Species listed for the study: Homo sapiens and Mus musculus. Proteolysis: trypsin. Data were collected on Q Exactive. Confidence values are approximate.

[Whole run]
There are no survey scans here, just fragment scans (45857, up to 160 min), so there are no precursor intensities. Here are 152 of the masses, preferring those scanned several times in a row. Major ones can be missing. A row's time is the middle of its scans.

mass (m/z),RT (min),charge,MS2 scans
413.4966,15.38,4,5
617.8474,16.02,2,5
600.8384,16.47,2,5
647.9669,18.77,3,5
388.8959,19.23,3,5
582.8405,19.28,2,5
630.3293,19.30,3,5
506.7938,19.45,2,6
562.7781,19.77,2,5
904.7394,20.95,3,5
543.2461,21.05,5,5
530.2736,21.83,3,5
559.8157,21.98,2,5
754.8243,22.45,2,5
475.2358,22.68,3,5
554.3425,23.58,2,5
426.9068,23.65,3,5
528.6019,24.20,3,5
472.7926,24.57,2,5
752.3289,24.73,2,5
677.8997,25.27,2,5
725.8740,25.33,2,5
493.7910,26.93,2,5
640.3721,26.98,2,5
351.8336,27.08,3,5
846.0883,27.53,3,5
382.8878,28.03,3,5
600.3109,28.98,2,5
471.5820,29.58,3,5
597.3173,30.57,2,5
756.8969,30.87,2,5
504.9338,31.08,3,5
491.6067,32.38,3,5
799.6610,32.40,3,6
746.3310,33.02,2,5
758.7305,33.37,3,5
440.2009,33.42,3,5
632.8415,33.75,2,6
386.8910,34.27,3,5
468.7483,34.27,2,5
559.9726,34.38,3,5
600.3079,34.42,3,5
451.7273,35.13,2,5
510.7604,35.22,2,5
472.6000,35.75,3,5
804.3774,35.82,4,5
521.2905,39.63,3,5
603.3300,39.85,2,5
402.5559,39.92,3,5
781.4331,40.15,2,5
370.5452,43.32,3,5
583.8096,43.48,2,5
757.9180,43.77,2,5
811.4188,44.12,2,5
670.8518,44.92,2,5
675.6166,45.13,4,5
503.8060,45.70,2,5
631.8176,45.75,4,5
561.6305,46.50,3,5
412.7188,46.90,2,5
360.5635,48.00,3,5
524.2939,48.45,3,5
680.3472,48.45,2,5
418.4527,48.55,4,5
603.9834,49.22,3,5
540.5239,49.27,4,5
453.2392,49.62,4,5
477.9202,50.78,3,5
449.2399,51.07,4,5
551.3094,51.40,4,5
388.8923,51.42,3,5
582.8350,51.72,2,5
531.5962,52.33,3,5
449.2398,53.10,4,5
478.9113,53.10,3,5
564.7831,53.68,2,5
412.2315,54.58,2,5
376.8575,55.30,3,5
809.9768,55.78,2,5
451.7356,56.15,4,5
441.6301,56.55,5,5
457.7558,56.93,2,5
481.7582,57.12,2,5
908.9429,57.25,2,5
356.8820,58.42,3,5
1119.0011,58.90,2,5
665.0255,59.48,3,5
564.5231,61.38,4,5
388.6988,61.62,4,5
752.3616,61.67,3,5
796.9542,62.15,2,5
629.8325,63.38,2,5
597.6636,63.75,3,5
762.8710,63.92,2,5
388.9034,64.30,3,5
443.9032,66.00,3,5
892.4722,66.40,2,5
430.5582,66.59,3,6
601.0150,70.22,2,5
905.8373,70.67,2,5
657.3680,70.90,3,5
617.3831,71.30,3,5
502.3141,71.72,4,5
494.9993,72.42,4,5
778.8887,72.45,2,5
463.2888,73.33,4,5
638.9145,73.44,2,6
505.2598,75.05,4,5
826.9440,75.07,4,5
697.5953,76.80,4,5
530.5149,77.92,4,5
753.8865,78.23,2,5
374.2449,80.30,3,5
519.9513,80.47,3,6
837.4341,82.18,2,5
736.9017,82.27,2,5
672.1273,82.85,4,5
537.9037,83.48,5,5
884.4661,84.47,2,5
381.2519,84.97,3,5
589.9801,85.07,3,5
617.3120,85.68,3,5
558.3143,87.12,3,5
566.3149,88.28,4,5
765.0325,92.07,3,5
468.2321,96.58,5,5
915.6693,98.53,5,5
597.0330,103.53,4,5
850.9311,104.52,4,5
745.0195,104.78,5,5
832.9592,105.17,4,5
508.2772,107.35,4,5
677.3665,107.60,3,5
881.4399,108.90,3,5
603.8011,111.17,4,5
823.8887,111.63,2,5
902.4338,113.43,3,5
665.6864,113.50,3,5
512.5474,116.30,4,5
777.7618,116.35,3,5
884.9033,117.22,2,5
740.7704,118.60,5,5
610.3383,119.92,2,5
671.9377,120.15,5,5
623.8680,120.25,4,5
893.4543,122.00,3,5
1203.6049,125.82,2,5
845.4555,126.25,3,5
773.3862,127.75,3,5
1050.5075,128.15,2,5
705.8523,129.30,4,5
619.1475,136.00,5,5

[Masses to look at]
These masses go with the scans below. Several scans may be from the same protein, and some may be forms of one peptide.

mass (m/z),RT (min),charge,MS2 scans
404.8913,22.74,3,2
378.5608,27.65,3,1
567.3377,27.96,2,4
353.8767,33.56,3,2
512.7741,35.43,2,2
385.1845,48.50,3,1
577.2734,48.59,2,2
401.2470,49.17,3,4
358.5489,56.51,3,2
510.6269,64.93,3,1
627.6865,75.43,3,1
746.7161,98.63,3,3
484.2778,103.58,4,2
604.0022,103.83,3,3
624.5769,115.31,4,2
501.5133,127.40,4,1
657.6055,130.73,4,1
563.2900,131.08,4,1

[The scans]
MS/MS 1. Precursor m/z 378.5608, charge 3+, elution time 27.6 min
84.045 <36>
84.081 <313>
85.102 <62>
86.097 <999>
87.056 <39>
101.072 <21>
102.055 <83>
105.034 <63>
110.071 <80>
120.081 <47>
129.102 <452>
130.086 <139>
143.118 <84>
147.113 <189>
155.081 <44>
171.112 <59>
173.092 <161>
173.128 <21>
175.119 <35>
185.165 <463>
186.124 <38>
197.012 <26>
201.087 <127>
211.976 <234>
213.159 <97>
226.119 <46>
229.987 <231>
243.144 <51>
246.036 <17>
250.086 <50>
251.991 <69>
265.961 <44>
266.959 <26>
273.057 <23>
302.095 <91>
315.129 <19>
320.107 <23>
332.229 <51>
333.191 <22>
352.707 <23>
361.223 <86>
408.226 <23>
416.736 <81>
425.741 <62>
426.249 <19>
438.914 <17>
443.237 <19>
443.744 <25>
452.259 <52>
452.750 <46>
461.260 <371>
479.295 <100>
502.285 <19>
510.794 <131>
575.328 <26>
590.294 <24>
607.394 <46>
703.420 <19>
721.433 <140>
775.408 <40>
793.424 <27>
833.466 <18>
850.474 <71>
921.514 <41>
Shortlist:
1. LVAENKFGKK (very strong, 99%)
Interpreted peaks: 147.113 [y1], 332.229 [y3], 479.295 [y4], 607.394 [y5], 721.433 [y6], 361.223 [y6^2], 850.474 [y7], 425.741 [y7^2], 921.514 [y8], 461.260 [y8^2], 510.794 [y9^2], 213.159 [b2], 129.102 [y1-H2O], 130.086 [y1-NH3], 352.707 [y6-NH3^2], 416.736 [y7-H2O^2], 452.259 [y8-H2O^2], 452.750 [y8-NH3^2], 502.285 [y9-NH3^2], 185.165 [a2], 143.118 [int VA-CO], 171.112 [int VA], 173.092 [int AE-CO], 186.124 [int GK], 201.087 [int AE], 243.144 [int NK], 315.129 [int AEN], 333.191 [int KFG], 84.045 [Imm-E-H2O], 84.081 [Imm-K-NH3], 86.097 [Imm-L/I], 87.056 [Imm-N], 102.055 [Imm-E], 120.081 [Imm-F]

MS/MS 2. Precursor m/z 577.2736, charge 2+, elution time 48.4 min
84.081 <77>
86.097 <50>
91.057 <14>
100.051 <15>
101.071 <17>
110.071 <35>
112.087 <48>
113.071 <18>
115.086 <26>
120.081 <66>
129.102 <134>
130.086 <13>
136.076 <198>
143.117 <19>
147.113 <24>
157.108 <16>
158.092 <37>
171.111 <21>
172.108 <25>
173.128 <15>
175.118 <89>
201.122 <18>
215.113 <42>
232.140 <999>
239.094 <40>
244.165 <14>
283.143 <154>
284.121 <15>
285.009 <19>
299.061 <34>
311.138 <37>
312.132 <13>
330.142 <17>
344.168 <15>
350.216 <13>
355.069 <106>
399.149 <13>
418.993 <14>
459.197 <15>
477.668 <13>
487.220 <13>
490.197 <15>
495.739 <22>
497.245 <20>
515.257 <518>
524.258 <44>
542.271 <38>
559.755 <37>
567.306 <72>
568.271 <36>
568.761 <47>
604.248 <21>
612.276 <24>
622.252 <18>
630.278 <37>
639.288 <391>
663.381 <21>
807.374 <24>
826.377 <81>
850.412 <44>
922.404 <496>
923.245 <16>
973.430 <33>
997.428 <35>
Shortlist:
1. YFGRDPADGR (very strong, 99%)
Interpreted peaks: 175.118 [y1], 232.140 [y2], 515.257 [y5], 630.278 [y6], 495.739 [y9^2], 311.138 [b2], 524.258 [b4], 639.288 [b5], 807.374 [b7], 922.404 [b8], 157.108 [y1-H2O], 158.092 [y1-NH3], 215.113 [y2-NH3], 330.142 [y3-NH3], 497.245 [y5-H2O], 612.276 [y6-H2O], 826.377 [y8-NH3], 487.220 [y9-NH3^2], 622.252 [b5-NH3], 283.143 [a2], 568.271 [prec-H2O^2], 568.761 [prec-NH3^2], 284.121 [int DPA], 399.149 [int DPAD], 112.087 [Imm-R-NH3], 120.081 [Imm-F], 136.076 [Imm-Y]

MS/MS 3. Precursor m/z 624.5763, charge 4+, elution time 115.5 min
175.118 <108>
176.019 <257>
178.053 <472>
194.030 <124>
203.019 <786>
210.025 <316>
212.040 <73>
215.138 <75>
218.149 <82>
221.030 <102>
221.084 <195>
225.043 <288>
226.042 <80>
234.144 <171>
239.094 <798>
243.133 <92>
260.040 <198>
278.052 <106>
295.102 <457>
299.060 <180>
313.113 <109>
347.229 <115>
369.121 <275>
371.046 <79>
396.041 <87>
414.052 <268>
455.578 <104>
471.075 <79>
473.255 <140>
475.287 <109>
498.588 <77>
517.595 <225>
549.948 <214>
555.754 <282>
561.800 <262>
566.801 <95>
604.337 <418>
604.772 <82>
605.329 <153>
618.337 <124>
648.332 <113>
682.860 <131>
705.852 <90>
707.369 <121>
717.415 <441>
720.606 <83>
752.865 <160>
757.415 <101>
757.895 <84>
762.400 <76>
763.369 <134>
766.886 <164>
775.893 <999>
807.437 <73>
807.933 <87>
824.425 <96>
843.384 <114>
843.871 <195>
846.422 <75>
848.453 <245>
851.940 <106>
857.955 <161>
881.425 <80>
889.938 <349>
Shortlist:
1. TRLEEKVEHLEEGPMIEQLSK (very strong, 99%)
Interpreted peaks: 234.144 [y2], 347.229 [y3], 475.287 [y4], 604.337 [y5], 717.415 [y6], 848.453 [y7], 473.255 [y8^2], 757.415 [b6], 561.800 [b9^2], 618.337 [b10^2], 682.860 [b11^2], 455.578 [b11^3], 498.588 [b12^3], 775.893 [b13^2], 517.595 [b13^3], 824.425 [b14^2], 549.948 [b14^3], 889.938 [b15^2], 766.886 [b13-H2O^2], 881.425 [b15-NH3^2]

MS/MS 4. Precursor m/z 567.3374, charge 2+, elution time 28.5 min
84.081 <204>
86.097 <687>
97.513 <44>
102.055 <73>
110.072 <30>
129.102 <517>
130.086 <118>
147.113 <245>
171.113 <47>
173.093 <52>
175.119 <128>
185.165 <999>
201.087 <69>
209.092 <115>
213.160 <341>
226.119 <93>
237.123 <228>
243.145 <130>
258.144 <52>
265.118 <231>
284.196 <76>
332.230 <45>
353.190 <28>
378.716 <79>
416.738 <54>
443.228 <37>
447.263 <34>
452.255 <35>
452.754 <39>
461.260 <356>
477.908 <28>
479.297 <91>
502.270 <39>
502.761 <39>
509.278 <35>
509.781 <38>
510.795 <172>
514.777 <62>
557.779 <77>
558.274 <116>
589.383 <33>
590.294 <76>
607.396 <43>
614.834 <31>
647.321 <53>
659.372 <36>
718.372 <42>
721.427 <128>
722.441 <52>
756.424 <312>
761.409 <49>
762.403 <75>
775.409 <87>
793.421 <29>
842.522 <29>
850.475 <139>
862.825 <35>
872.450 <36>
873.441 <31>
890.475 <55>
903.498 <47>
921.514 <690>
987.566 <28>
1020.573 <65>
The same neutral mass as scan 1, in a different charge state. Shared peaks include that scan's y3, y4, y5, y6, y7, y8, y8^2 and y9^2.
Shortlist:
1. LVAENKFGKK (very strong, 99%)
Interpreted peaks: 147.113 [y1], 332.230 [y3], 479.297 [y4], 607.396 [y5], 721.427 [y6], 850.475 [y7], 921.514 [y8], 461.260 [y8^2], 1020.573 [y9], 510.795 [y9^2], 213.160 [b2], 284.196 [b3], 987.566 [b9], 129.102 [y1-H2O], 130.086 [y1-NH3], 416.738 [y7-H2O^2], 903.498 [y8-H2O], 452.255 [y8-H2O^2], 185.165 [a2], 171.113 [int VA], 173.093 [int AE-CO], 201.087 [int AE], 243.145 [int NK], 84.081 [Imm-K-NH3], 86.097 [Imm-L/I], 102.055 [Imm-E], 452.754 [y8-H2O^2 isotope]

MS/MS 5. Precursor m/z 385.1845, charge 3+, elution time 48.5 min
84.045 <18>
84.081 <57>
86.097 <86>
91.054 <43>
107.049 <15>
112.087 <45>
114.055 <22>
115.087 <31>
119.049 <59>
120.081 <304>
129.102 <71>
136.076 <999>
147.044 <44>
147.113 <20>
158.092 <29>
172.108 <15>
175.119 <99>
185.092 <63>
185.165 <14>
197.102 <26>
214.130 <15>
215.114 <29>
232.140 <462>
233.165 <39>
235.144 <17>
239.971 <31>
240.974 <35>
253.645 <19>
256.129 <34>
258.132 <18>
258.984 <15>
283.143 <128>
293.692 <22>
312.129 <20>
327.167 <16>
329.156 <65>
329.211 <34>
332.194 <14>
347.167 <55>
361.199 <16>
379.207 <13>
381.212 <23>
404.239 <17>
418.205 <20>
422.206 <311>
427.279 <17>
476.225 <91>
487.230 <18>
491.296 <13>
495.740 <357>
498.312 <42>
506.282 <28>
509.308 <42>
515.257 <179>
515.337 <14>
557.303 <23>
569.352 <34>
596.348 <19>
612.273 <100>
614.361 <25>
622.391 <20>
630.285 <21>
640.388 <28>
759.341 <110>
Same neutral mass as scan 2, at another charge and at about the same time. Shared peaks include that scan's y1, y2, y5, y6 and y9^2.
Shortlist:
1. YFGRDPADGR (very strong, 99%)
Interpreted peaks: 175.119 [y1], 232.140 [y2], 347.167 [y3], 418.205 [y4], 515.257 [y5], 258.132 [y5^2], 630.285 [y6], 422.206 [y8^2], 495.740 [y9^2], 158.092 [y1-NH3], 214.130 [y2-H2O], 215.114 [y2-NH3], 329.156 [y3-H2O], 612.273 [y6-H2O], 487.230 [y9-NH3^2], 283.143 [a2], 361.199 [int FGR], 476.225 [int FGRD], 112.087 [Imm-R-NH3], 120.081 [Imm-F], 136.076 [Imm-Y]

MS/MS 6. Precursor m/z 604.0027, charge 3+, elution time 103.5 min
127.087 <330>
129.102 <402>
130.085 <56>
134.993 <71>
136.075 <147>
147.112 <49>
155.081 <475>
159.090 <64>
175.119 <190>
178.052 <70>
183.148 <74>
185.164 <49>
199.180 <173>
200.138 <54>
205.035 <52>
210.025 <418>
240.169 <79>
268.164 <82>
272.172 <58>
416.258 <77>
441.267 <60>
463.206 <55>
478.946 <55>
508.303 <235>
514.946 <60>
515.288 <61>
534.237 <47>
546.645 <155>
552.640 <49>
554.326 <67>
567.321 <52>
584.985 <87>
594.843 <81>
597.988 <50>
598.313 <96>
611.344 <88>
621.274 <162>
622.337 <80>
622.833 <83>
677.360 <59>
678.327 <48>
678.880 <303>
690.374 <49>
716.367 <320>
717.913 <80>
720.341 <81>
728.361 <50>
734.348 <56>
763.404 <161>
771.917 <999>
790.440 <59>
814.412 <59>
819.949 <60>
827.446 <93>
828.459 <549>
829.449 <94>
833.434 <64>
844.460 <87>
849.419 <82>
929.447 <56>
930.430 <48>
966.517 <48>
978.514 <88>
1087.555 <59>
Shortlist:
1. GPIWLRGWKGNELQR (very strong, 99%)
Interpreted peaks: 175.119 [y1], 416.258 [y3], 716.367 [y6], 844.460 [y7], 1087.555 [y9], 622.337 [y10^2], 678.880 [y11^2], 771.917 [y12^2], 514.946 [y12^3], 828.459 [y13^2], 552.640 [y13^3], 155.081 [b2], 268.164 [b3], 567.321 [b5], 966.517 [b8], 827.446 [y7-NH3], 763.404 [y12-NH3^2], 819.949 [y13-NH3^2], 127.087 [a2], 240.169 [a3], 597.988 [prec-H2O^3], 159.090 [Imm-W], 622.833 [y10^2 isotope]

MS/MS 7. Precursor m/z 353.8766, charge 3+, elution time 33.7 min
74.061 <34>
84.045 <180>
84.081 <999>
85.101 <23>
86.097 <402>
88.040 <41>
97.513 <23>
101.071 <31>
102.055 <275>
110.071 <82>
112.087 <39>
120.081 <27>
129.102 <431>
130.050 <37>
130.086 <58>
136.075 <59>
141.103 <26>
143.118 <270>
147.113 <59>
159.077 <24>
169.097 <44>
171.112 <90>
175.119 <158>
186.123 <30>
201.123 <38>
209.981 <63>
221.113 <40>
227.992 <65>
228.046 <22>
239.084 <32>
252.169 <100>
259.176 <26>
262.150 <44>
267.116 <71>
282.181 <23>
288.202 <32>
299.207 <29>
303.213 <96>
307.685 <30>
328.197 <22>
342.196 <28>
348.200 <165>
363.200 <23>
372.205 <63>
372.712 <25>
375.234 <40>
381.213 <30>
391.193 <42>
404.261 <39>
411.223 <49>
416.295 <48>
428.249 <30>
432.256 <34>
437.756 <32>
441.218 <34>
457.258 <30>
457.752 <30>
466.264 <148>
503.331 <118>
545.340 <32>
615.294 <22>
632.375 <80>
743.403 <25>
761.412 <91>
Shortlist:
1. KGIEESLRK (very strong, 98%)
Interpreted peaks: 147.113 [y1], 74.061 [y1^2], 303.213 [y2], 416.295 [y3], 503.331 [y4], 252.169 [y4^2], 632.375 [y5], 761.412 [y6], 381.213 [y6^2], 437.756 [y7^2], 466.264 [y8^2], 186.123 [b2], 299.207 [b3], 428.249 [b4], 457.258 [b8^2], 129.102 [y1-H2O], 130.086 [y1-NH3], 307.685 [y5-H2O^2], 743.403 [y6-H2O], 372.205 [y6-H2O^2], 457.752 [y8-NH3^2], 169.097 [b2-NH3], 282.181 [b3-NH3], 141.103 [b3-H2O^2], 411.223 [b4-NH3], 348.200 [prec-NH3^3], 84.045 [Imm-E-H2O], 84.081 [Imm-K-NH3], 86.097 [Imm-L/I], 102.055 [Imm-E], 112.087 [Imm-R-NH3]

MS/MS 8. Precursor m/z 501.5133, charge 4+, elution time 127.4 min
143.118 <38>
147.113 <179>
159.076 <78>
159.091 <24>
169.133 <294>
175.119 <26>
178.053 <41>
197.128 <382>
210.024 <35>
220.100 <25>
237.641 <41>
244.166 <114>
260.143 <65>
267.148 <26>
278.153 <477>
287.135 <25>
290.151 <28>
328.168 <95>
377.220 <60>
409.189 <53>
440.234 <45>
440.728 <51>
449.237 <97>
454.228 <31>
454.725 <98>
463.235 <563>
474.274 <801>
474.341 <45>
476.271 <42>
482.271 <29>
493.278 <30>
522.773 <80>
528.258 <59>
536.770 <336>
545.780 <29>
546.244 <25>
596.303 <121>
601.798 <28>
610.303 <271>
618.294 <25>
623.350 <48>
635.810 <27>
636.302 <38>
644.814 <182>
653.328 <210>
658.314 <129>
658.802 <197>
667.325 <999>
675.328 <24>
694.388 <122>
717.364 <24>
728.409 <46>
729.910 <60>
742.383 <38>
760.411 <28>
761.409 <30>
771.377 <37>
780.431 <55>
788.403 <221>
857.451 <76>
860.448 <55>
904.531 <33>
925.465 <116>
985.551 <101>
Shortlist:
1. QDRFAGLHFFNPVPVMK (very strong, 99%)
Interpreted peaks: 147.113 [y1], 278.153 [y2], 377.220 [y3], 474.274 [y4], 237.641 [y4^2], 618.294 [b5], 788.403 [b7], 925.465 [b8], 463.235 [b8^2], 536.770 [b9^2], 610.303 [b10^2], 667.325 [b11^2], 260.143 [y2-H2O], 771.377 [b7-NH3], 454.228 [b8-H2O^2], 454.725 [b8-NH3^2], 528.258 [b9-NH3^2], 658.314 [b11-H2O^2], 760.411 [a7], 169.133 [int PV-CO], 197.128 [int PV], 328.168 [int PVM], 409.189 [int FFN], 546.244 [int HFFN]
Looks chimeric with: SAGAC(+57.02)TAAAFLKEFVTHPK, charge 4, m/z 502.26; its peaks: 159.076 [b2], 244.166 [y2], 287.135 [b4], 482.271 [y4], 728.409 [y6], 857.451 [y7], 985.551 [y8]

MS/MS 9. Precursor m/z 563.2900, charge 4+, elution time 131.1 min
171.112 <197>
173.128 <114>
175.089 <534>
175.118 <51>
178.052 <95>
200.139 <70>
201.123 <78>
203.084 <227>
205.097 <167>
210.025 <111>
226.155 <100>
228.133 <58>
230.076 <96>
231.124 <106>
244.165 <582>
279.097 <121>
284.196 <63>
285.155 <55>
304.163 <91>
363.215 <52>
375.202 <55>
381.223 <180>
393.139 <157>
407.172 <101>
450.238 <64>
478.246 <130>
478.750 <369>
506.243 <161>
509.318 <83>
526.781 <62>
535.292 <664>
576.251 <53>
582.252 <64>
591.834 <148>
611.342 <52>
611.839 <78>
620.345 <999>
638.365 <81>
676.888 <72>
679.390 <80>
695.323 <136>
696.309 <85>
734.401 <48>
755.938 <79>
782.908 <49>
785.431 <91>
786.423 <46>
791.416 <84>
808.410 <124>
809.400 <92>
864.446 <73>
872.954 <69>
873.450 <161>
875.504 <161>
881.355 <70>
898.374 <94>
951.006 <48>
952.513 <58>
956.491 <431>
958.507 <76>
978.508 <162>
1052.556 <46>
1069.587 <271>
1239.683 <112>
Shortlist:
1. AMFGVYDNIGILGNFEKHPK (very strong, 99%)
Interpreted peaks: 244.165 [y2], 381.223 [y3], 509.318 [y4], 638.365 [y5], 785.431 [y6], 450.238 [y7^2], 956.491 [y8], 478.750 [y8^2], 1069.587 [y9], 535.292 [y9^2], 591.834 [y10^2], 1239.683 [y11], 620.345 [y11^2], 676.888 [y12^2], 791.416 [y14^2], 872.954 [y15^2], 951.006 [y17^2], 203.084 [b2], 407.172 [b4], 506.243 [b5], 898.374 [b8], 226.155 [y2-H2O], 363.215 [y3-H2O], 1052.556 [y9-NH3], 526.781 [y9-NH3^2], 611.342 [y11-H2O^2], 611.839 [y11-NH3^2], 782.908 [y14-NH3^2], 864.446 [y15-NH3^2], 881.355 [b8-NH3], 175.089 [a2], 478.246 [a5], 171.112 [int IG], 200.139 [int NI-CO], 205.097 [int FG], 228.133 [int NI], 230.076 [int DN], 279.097 [int YD], 284.196 [int IGI], 285.155 [int NIG], 304.163 [int FGV], 393.139 [int YDN]

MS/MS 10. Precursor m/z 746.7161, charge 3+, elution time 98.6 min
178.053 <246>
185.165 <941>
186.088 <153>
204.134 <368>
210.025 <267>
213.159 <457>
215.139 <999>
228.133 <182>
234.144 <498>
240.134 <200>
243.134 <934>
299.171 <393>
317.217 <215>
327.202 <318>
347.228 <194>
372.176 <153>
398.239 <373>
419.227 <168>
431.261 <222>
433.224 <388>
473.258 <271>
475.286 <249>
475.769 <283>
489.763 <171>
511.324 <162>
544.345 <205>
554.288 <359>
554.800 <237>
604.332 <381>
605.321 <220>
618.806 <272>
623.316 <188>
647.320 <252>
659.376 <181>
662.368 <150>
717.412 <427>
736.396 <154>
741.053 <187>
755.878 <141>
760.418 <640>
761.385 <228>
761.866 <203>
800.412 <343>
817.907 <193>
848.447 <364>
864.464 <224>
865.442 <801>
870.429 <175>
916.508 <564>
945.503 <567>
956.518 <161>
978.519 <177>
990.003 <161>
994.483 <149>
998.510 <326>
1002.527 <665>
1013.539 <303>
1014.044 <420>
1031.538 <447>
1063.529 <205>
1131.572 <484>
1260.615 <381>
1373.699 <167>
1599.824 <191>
Against scan 3, the neutral mass is about 257.15 Da lighter. Shared peaks include scan 3's y2, y3, y4, y5, y6, y7 and y8^2. Shifted by that mass, divided by the ion's charge: scan 3's b9^2 to 433.224 (b7^2 here), b10^2 to 489.763 (b8^2 here), b11^2 to 554.288 (b9^2 here), b13^2 to 647.320 (b11^2 here).
Shortlist:
1. LEEKVEHLEEGPMIEQLSK (very strong, 99%)
Interpreted peaks: 234.144 [y2], 347.228 [y3], 475.286 [y4], 604.332 [y5], 717.412 [y6], 848.447 [y7], 945.503 [y8], 473.258 [y8^2], 1002.527 [y9], 1131.572 [y10], 1260.615 [y11], 1373.699 [y12], 755.878 [y13^2], 998.510 [y17^2], 243.134 [b2], 372.176 [b3], 865.442 [b7], 433.224 [b7^2], 978.519 [b8], 489.763 [b8^2], 554.288 [b9^2], 618.806 [b10^2], 647.320 [b11^2], 817.907 [b14^2], 990.003 [y17-NH3^2], 994.483 [b17-NH3^2], 215.139 [a2]
Looks chimeric with: VLNALKPEKDVDGVTDINLGK, charge 3, m/z 746.75; its peaks: 204.134 [y2], 213.159 [b2], 317.217 [y3], 327.202 [b3], 398.239 [b4], 431.261 [y4], 511.324 [b5], 544.345 [y5], 760.418 [y7], 916.508 [y9], 1031.538 [y10], 1599.824 [y15]

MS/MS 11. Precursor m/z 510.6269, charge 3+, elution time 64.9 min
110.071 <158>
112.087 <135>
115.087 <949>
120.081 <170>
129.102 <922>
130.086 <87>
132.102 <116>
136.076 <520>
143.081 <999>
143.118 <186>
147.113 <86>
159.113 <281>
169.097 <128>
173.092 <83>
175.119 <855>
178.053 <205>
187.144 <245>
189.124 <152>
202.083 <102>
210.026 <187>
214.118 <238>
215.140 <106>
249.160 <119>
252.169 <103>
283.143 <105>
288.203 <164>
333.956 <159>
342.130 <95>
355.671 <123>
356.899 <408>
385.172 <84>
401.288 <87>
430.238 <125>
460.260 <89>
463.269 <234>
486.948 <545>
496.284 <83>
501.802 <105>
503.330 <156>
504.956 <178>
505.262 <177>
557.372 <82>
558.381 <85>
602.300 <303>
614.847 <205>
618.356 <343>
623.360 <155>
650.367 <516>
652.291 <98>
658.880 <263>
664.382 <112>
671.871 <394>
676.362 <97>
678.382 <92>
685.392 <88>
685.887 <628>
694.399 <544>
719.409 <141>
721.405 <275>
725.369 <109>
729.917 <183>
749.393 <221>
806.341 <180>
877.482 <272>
Shortlist:
1. AAAAGRIPTNYLRR (very strong, 99%)
Interpreted peaks: 175.119 [y1], 721.405 [y5], 460.260 [y7^2], 623.360 [y10^2], 658.880 [y11^2], 694.399 [y12^2], 463.269 [y12^3], 729.917 [y13^2], 486.948 [y13^3], 143.081 [b2], 214.118 [b3], 678.382 [b13^2], 614.847 [y10-NH3^2], 650.367 [y11-NH3^2], 685.392 [y12-H2O^2], 685.887 [y12-NH3^2], 115.087 [a2], 504.956 [prec-NH3^3], 112.087 [Imm-R-NH3], 136.076 [Imm-Y]

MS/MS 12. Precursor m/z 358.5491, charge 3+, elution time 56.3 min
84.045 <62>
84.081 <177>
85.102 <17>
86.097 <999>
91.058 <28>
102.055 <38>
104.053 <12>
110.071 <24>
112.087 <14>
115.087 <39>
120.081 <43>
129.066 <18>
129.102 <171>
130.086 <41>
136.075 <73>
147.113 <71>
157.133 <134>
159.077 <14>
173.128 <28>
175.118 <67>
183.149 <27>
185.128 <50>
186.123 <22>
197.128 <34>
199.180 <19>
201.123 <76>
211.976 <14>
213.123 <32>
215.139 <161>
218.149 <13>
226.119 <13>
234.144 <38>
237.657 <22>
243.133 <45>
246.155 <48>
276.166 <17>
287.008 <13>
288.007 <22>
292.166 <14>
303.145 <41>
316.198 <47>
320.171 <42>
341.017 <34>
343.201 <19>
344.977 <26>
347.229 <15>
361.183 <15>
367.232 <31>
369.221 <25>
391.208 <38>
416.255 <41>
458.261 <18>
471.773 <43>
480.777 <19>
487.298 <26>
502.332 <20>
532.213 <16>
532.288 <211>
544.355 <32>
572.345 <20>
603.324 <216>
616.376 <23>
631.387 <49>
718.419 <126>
Shortlist:
1. LEISSGKLAR (strong, 95%)
Interpreted peaks: 175.118 [y1], 246.155 [y2], 544.355 [y5], 631.387 [y6], 316.198 [y6^2], 718.419 [y7], 416.255 [y8^2], 480.777 [y9^2], 243.133 [b2], 471.773 [y9-H2O^2], 215.139 [a2], 157.133 [int LA-CO], 173.128 [int IS-CO], 185.128 [int LA], 186.123 [int GK], 201.123 [int IS], 84.045 [Imm-E-H2O], 84.081 [Imm-K-NH3], 86.097 [Imm-L/I], 102.055 [Imm-E], 112.087 [Imm-R-NH3]

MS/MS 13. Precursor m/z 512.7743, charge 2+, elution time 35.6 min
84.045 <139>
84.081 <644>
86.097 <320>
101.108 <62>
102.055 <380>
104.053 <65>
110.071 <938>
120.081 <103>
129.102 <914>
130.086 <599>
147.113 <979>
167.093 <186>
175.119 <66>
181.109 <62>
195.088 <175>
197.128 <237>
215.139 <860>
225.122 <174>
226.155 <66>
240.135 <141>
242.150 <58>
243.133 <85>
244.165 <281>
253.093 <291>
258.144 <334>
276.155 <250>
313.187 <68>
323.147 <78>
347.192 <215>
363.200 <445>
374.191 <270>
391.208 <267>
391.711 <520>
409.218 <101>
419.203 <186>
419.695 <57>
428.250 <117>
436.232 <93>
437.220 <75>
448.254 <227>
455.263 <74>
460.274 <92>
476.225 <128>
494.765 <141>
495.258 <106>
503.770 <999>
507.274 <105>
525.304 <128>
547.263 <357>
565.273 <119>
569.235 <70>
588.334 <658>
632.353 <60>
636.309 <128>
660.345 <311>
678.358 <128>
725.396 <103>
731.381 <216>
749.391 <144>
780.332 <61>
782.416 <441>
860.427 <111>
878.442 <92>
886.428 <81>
Shortlist:
1. ELGHGALAEK (very strong, 99%)
Interpreted peaks: 147.113 [y1], 276.155 [y2], 347.192 [y3], 460.274 [y4], 588.334 [y6], 725.396 [y7], 363.200 [y7^2], 782.416 [y8], 391.711 [y8^2], 448.254 [y9^2], 243.133 [b2], 437.220 [b4], 565.273 [b6], 678.358 [b7], 749.391 [b8], 878.442 [b9], 129.102 [y1-H2O], 130.086 [y1-NH3], 258.144 [y2-H2O], 225.122 [b2-H2O], 419.203 [b4-H2O], 476.225 [b5-H2O], 547.263 [b6-H2O], 660.345 [b7-H2O], 731.381 [b8-H2O], 860.427 [b9-H2O], 102.055 [a1], 215.139 [a2], 409.218 [a4], 503.770 [prec-H2O^2], 167.093 [int GH-CO], 195.088 [int GH], 242.150 [int GAL], 313.187 [int GALA], 323.147 [int GHGA], 84.045 [Imm-E-H2O], 84.081 [Imm-K-NH3], 86.097 [Imm-L/I], 101.108 [Imm-K], 110.071 [Imm-H]

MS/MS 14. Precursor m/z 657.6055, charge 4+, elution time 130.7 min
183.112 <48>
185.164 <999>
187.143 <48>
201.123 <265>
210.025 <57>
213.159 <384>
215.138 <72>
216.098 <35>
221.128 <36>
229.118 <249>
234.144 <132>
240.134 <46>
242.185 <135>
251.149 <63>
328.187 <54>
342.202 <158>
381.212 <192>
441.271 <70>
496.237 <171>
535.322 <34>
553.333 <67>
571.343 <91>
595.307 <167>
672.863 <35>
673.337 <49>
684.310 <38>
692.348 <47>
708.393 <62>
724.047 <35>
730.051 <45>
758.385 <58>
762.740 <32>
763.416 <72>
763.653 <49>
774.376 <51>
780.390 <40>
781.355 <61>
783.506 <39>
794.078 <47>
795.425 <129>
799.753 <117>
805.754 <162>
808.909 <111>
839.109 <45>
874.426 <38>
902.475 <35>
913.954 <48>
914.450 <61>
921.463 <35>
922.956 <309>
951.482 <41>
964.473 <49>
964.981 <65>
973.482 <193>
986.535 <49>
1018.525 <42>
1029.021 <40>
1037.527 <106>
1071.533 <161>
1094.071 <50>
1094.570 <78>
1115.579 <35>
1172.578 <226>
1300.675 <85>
Shortlist:
1. LVEVIKTPMTSQKTFESLVDFSK (very strong, 99%)
Interpreted peaks: 234.144 [y2], 381.212 [y3], 496.237 [y4], 595.307 [y5], 708.393 [y6], 795.425 [y7], 1071.533 [y9], 1172.578 [y10], 1300.675 [y11], 758.385 [y13^2], 808.909 [y14^2], 874.426 [y15^2], 922.956 [y16^2], 973.482 [y17^2], 1037.527 [y18^2], 1094.071 [y19^2], 762.740 [y20^3], 805.754 [y21^3], 213.159 [b2], 342.202 [b3], 441.271 [b4], 913.954 [y16-H2O^2], 914.450 [y16-NH3^2], 964.473 [y17-H2O^2], 1029.021 [y18-NH3^2], 1115.579 [b20-NH3^2], 185.164 [a2], 183.112 [int SL-H2O], 201.123 [int SL], 216.098 [int SQ], 229.118 [int VE], 242.185 [int IK], 328.187 [int VEV], 964.981 [y17-H2O^2 isotope], 1094.570 [y19^2 isotope]

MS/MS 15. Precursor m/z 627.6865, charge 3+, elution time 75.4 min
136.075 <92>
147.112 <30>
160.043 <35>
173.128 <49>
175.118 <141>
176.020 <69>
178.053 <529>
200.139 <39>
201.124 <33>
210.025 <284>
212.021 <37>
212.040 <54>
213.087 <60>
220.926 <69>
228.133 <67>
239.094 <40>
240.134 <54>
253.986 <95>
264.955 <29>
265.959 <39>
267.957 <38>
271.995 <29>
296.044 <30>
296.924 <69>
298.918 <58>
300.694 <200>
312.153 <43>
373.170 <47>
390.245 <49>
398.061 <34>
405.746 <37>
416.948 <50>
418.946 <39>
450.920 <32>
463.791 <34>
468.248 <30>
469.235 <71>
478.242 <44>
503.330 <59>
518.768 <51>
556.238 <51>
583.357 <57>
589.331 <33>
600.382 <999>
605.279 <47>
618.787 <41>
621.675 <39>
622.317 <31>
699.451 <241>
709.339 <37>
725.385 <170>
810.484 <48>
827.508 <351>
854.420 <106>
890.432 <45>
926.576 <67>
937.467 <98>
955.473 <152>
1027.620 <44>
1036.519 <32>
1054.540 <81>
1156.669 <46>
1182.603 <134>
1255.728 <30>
Shortlist:
1. KEN(+0.98)GPVVETVQVPLSKR (very strong, 98%)
Interpreted peaks: 175.118 [y1], 390.245 [y3], 503.330 [y4], 600.382 [y5], 300.694 [y5^2], 699.451 [y6], 827.508 [y7], 926.576 [y8], 463.791 [y8^2], 1027.620 [y9], 1156.669 [y10], 1255.728 [y11], 373.170 [b3], 725.385 [b7], 854.420 [b8], 955.473 [b9], 478.242 [b9^2], 1054.540 [b10], 1182.603 [b11], 583.357 [y5-NH3], 810.484 [y7-NH3], 405.746 [y7-NH3^2], 240.134 [b2-H2O], 937.467 [b9-H2O], 469.235 [b9-H2O^2], 1036.519 [b10-H2O], 518.768 [b10-H2O^2], 621.675 [prec-H2O^3], 173.128 [int TV-CO], 200.139 [int VQ-CO], 201.124 [int TV], 228.133 [int VQ]

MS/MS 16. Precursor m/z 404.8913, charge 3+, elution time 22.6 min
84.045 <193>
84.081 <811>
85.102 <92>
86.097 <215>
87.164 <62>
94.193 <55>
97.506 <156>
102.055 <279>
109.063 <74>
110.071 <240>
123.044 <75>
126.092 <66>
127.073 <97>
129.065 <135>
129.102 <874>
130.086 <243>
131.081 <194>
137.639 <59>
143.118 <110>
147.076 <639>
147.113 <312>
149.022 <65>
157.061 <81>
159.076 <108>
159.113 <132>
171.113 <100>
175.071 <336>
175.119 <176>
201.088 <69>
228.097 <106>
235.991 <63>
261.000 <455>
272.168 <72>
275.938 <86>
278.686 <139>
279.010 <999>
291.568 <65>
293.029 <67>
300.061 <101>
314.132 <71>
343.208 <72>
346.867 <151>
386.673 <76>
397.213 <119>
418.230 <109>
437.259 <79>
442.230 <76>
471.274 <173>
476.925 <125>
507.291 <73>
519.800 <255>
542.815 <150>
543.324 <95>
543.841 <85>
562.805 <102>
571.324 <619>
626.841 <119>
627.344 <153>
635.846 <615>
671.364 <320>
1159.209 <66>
Shortlist:
1. AELEGVAVTAPR (strong, 90%)
Interpreted peaks: 175.119 [y1], 272.168 [y2], 343.208 [y3], 543.324 [y5], 571.324 [y11^2], 201.088 [b2], 562.805 [y11-NH3^2], 84.045 [Imm-E-H2O], 86.097 [Imm-L/I], 102.055 [Imm-E]

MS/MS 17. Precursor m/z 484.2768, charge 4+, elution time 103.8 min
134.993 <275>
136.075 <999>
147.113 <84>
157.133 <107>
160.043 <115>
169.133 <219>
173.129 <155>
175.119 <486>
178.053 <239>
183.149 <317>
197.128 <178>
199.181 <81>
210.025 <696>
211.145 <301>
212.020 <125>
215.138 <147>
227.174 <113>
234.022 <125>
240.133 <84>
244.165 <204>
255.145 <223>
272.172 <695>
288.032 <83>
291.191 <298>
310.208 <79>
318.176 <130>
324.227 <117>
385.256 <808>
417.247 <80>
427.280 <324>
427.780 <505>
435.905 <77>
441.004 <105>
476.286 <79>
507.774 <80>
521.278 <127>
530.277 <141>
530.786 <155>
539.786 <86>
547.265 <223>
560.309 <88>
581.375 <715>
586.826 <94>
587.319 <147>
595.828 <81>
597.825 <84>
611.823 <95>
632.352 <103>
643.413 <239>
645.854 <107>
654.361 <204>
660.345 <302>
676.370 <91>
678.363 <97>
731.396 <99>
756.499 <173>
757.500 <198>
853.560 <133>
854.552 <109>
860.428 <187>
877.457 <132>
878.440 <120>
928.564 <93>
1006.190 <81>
Shortlist:
1. ELGHGALAEKALYPVIPR (strong, 90%)
Interpreted peaks: 175.119 [y1], 272.172 [y2], 385.256 [y3], 581.375 [y5], 291.191 [y5^2], 928.564 [y8], 678.363 [b7], 878.440 [b9], 595.828 [b12^2], 255.145 [y2-NH3], 547.265 [b6-H2O], 660.345 [b7-H2O], 860.428 [b9-H2O], 530.277 [b11-H2O^2], 586.826 [b12-H2O^2], 215.138 [a2], 169.133 [int PV-CO], 183.149 [int IP-CO], 197.128 [int PV], 211.145 [int IP], 476.286 [int KALY], 136.075 [Imm-Y]

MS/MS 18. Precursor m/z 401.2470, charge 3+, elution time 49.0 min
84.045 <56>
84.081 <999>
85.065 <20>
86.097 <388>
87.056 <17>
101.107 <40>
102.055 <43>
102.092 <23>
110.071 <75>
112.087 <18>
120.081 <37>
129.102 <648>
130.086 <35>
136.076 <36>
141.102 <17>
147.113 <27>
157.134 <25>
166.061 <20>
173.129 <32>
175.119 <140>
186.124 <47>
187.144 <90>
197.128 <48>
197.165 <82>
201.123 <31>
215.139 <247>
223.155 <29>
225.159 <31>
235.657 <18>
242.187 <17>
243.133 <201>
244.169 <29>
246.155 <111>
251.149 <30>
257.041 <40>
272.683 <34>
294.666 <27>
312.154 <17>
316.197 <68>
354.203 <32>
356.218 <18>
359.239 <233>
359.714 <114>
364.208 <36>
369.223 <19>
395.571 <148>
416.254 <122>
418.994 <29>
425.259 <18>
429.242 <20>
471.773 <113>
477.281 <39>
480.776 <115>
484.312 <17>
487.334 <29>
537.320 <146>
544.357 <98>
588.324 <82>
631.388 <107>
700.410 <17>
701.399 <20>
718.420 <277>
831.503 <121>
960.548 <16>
Compared with scan 12, this peptide measures about 128.09 Da heavier. Shared peaks include that scan's y1, y2, y5, y6, y6^2, y7, y8^2 and y9^2.
Shortlist:
1. KLEISSGKLAR (very strong, 99%)
Interpreted peaks: 175.119 [y1], 246.155 [y2], 359.239 [y3], 487.334 [y4], 244.169 [y4^2], 544.357 [y5], 272.683 [y5^2], 631.388 [y6], 316.197 [y6^2], 718.420 [y7], 359.714 [y7^2], 831.503 [y8], 416.254 [y8^2], 960.548 [y9], 480.776 [y9^2], 537.320 [y10^2], 242.187 [b2], 484.312 [b4], 235.657 [y4-NH3^2], 700.410 [y7-H2O], 701.399 [y7-NH3], 471.773 [y9-H2O^2], 225.159 [b2-NH3], 354.203 [b3-NH3], 101.107 [a1], 395.571 [prec-NH3^3], 173.129 [int IS-CO], 186.124 [int GK], 201.123 [int IS], 215.139 [int LE-CO], 243.133 [int LE], 356.218 [int LEI], 84.045 [Imm-E-H2O], 84.081 [Imm-K-NH3], 86.097 [Imm-L/I], 102.055 [Imm-E], 112.087 [Imm-R-NH3]

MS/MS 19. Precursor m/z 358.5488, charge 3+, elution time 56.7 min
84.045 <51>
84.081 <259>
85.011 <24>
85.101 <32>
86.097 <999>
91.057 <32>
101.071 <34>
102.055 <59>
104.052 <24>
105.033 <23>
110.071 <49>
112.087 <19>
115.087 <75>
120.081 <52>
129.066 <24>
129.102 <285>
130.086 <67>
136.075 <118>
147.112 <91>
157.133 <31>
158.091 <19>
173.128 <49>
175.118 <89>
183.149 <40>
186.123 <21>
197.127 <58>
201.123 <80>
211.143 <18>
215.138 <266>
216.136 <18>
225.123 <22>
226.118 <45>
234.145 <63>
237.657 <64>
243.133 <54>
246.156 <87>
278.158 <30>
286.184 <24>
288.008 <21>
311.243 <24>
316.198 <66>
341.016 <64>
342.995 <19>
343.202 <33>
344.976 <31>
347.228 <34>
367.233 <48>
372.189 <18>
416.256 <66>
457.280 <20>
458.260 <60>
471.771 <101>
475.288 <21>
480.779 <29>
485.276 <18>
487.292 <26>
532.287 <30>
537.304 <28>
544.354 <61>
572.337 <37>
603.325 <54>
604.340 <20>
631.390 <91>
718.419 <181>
Same precursor as scan 12 and at about the same time. The peaks in common include scan 12's y1, y2, y5, y6, y6^2, y7, y8^2 and y9^2.
Shortlist:
1. LEISSGKLAR (strong, 90%)
2. IEISRKAEK (very weak, 10%)
Interpreted peaks (best match): 175.118 [y1], 246.156 [y2], 544.354 [y5], 631.390 [y6], 316.198 [y6^2], 718.419 [y7], 416.256 [y8^2], 480.779 [y9^2], 243.133 [b2], 158.091 [y1-NH3], 471.771 [y9-H2O^2], 225.123 [b2-H2O], 215.138 [a2], 173.128 [int IS-CO], 186.123 [int GK], 201.123 [int IS], 84.045 [Imm-E-H2O], 84.081 [Imm-K-NH3], 86.097 [Imm-L/I], 102.055 [Imm-E], 112.087 [Imm-R-NH3]

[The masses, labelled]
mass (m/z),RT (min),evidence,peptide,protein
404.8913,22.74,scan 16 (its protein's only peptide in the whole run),AELEGVAVTAPR,CCDC9 (rests on one peptide)
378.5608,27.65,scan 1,LVAENKFGKK,HADH
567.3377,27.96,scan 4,LVAENKFGKK,HADH
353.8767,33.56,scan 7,KGIEESLRK,HADH
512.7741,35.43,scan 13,ELGHGALAEK,PNPT1
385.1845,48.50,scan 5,YFGRDPADGR,PNPT1
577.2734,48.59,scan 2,YFGRDPADGR,PNPT1
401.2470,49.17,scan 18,KLEISSGKLAR,PNPT1
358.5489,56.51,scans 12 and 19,LEISSGKLAR,PNPT1
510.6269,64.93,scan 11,AAAAGRIPTNYLRR,PNPT1
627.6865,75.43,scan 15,KEN(+0.98)GPVVETVQVPLSKR,PNPT1
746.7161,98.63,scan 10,LEEKVEHLEEGPMIEQLSK,MRPL42
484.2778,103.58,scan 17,ELGHGALAEKALYPVIPR,PNPT1
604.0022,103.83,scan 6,GPIWLRGWKGNELQR,MRPL51
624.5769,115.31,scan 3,TRLEEKVEHLEEGPMIEQLSK,MRPL42
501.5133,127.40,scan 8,QDRFAGLHFFNPVPVMK,HADH
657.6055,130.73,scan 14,LVEVIKTPMTSQKTFESLVDFSK,HADH
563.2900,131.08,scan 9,AMFGVYDNIGILGNFEKHPK,MRPL51

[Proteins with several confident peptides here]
- Scans 1, 4, 7, 8 and 14: 4 peptides of Hydroxyacyl-coenzyme A dehydrogenase, mitochondrial (HADH, Q16836). These scans cover residues 68-76, 163-202 and 296-305 of its 314 residues.
- Scans 2, 5, 11, 12, 13, 15, 17, 18 and 19: 7 peptides of Polyribonucleotide nucleotidyltransferase 1, mitochondrial (PNPT1, Q8TCS8). These scans cover residues 55-65, 106-119, 447-464, 601-617 and 735-744 of its 783 residues.
- Scans 3 and 10: 2 peptides of Large ribosomal subunit protein mL42 (MRPL42, Q9Y6G3). These scans cover residues 94-114 of its 142 residues.
- Scans 6 and 9: 2 peptides of Large ribosomal subunit protein mL51 (MRPL51, Q4U2R6). These scans cover residues 52-71 and 76-90 of its 128 residues.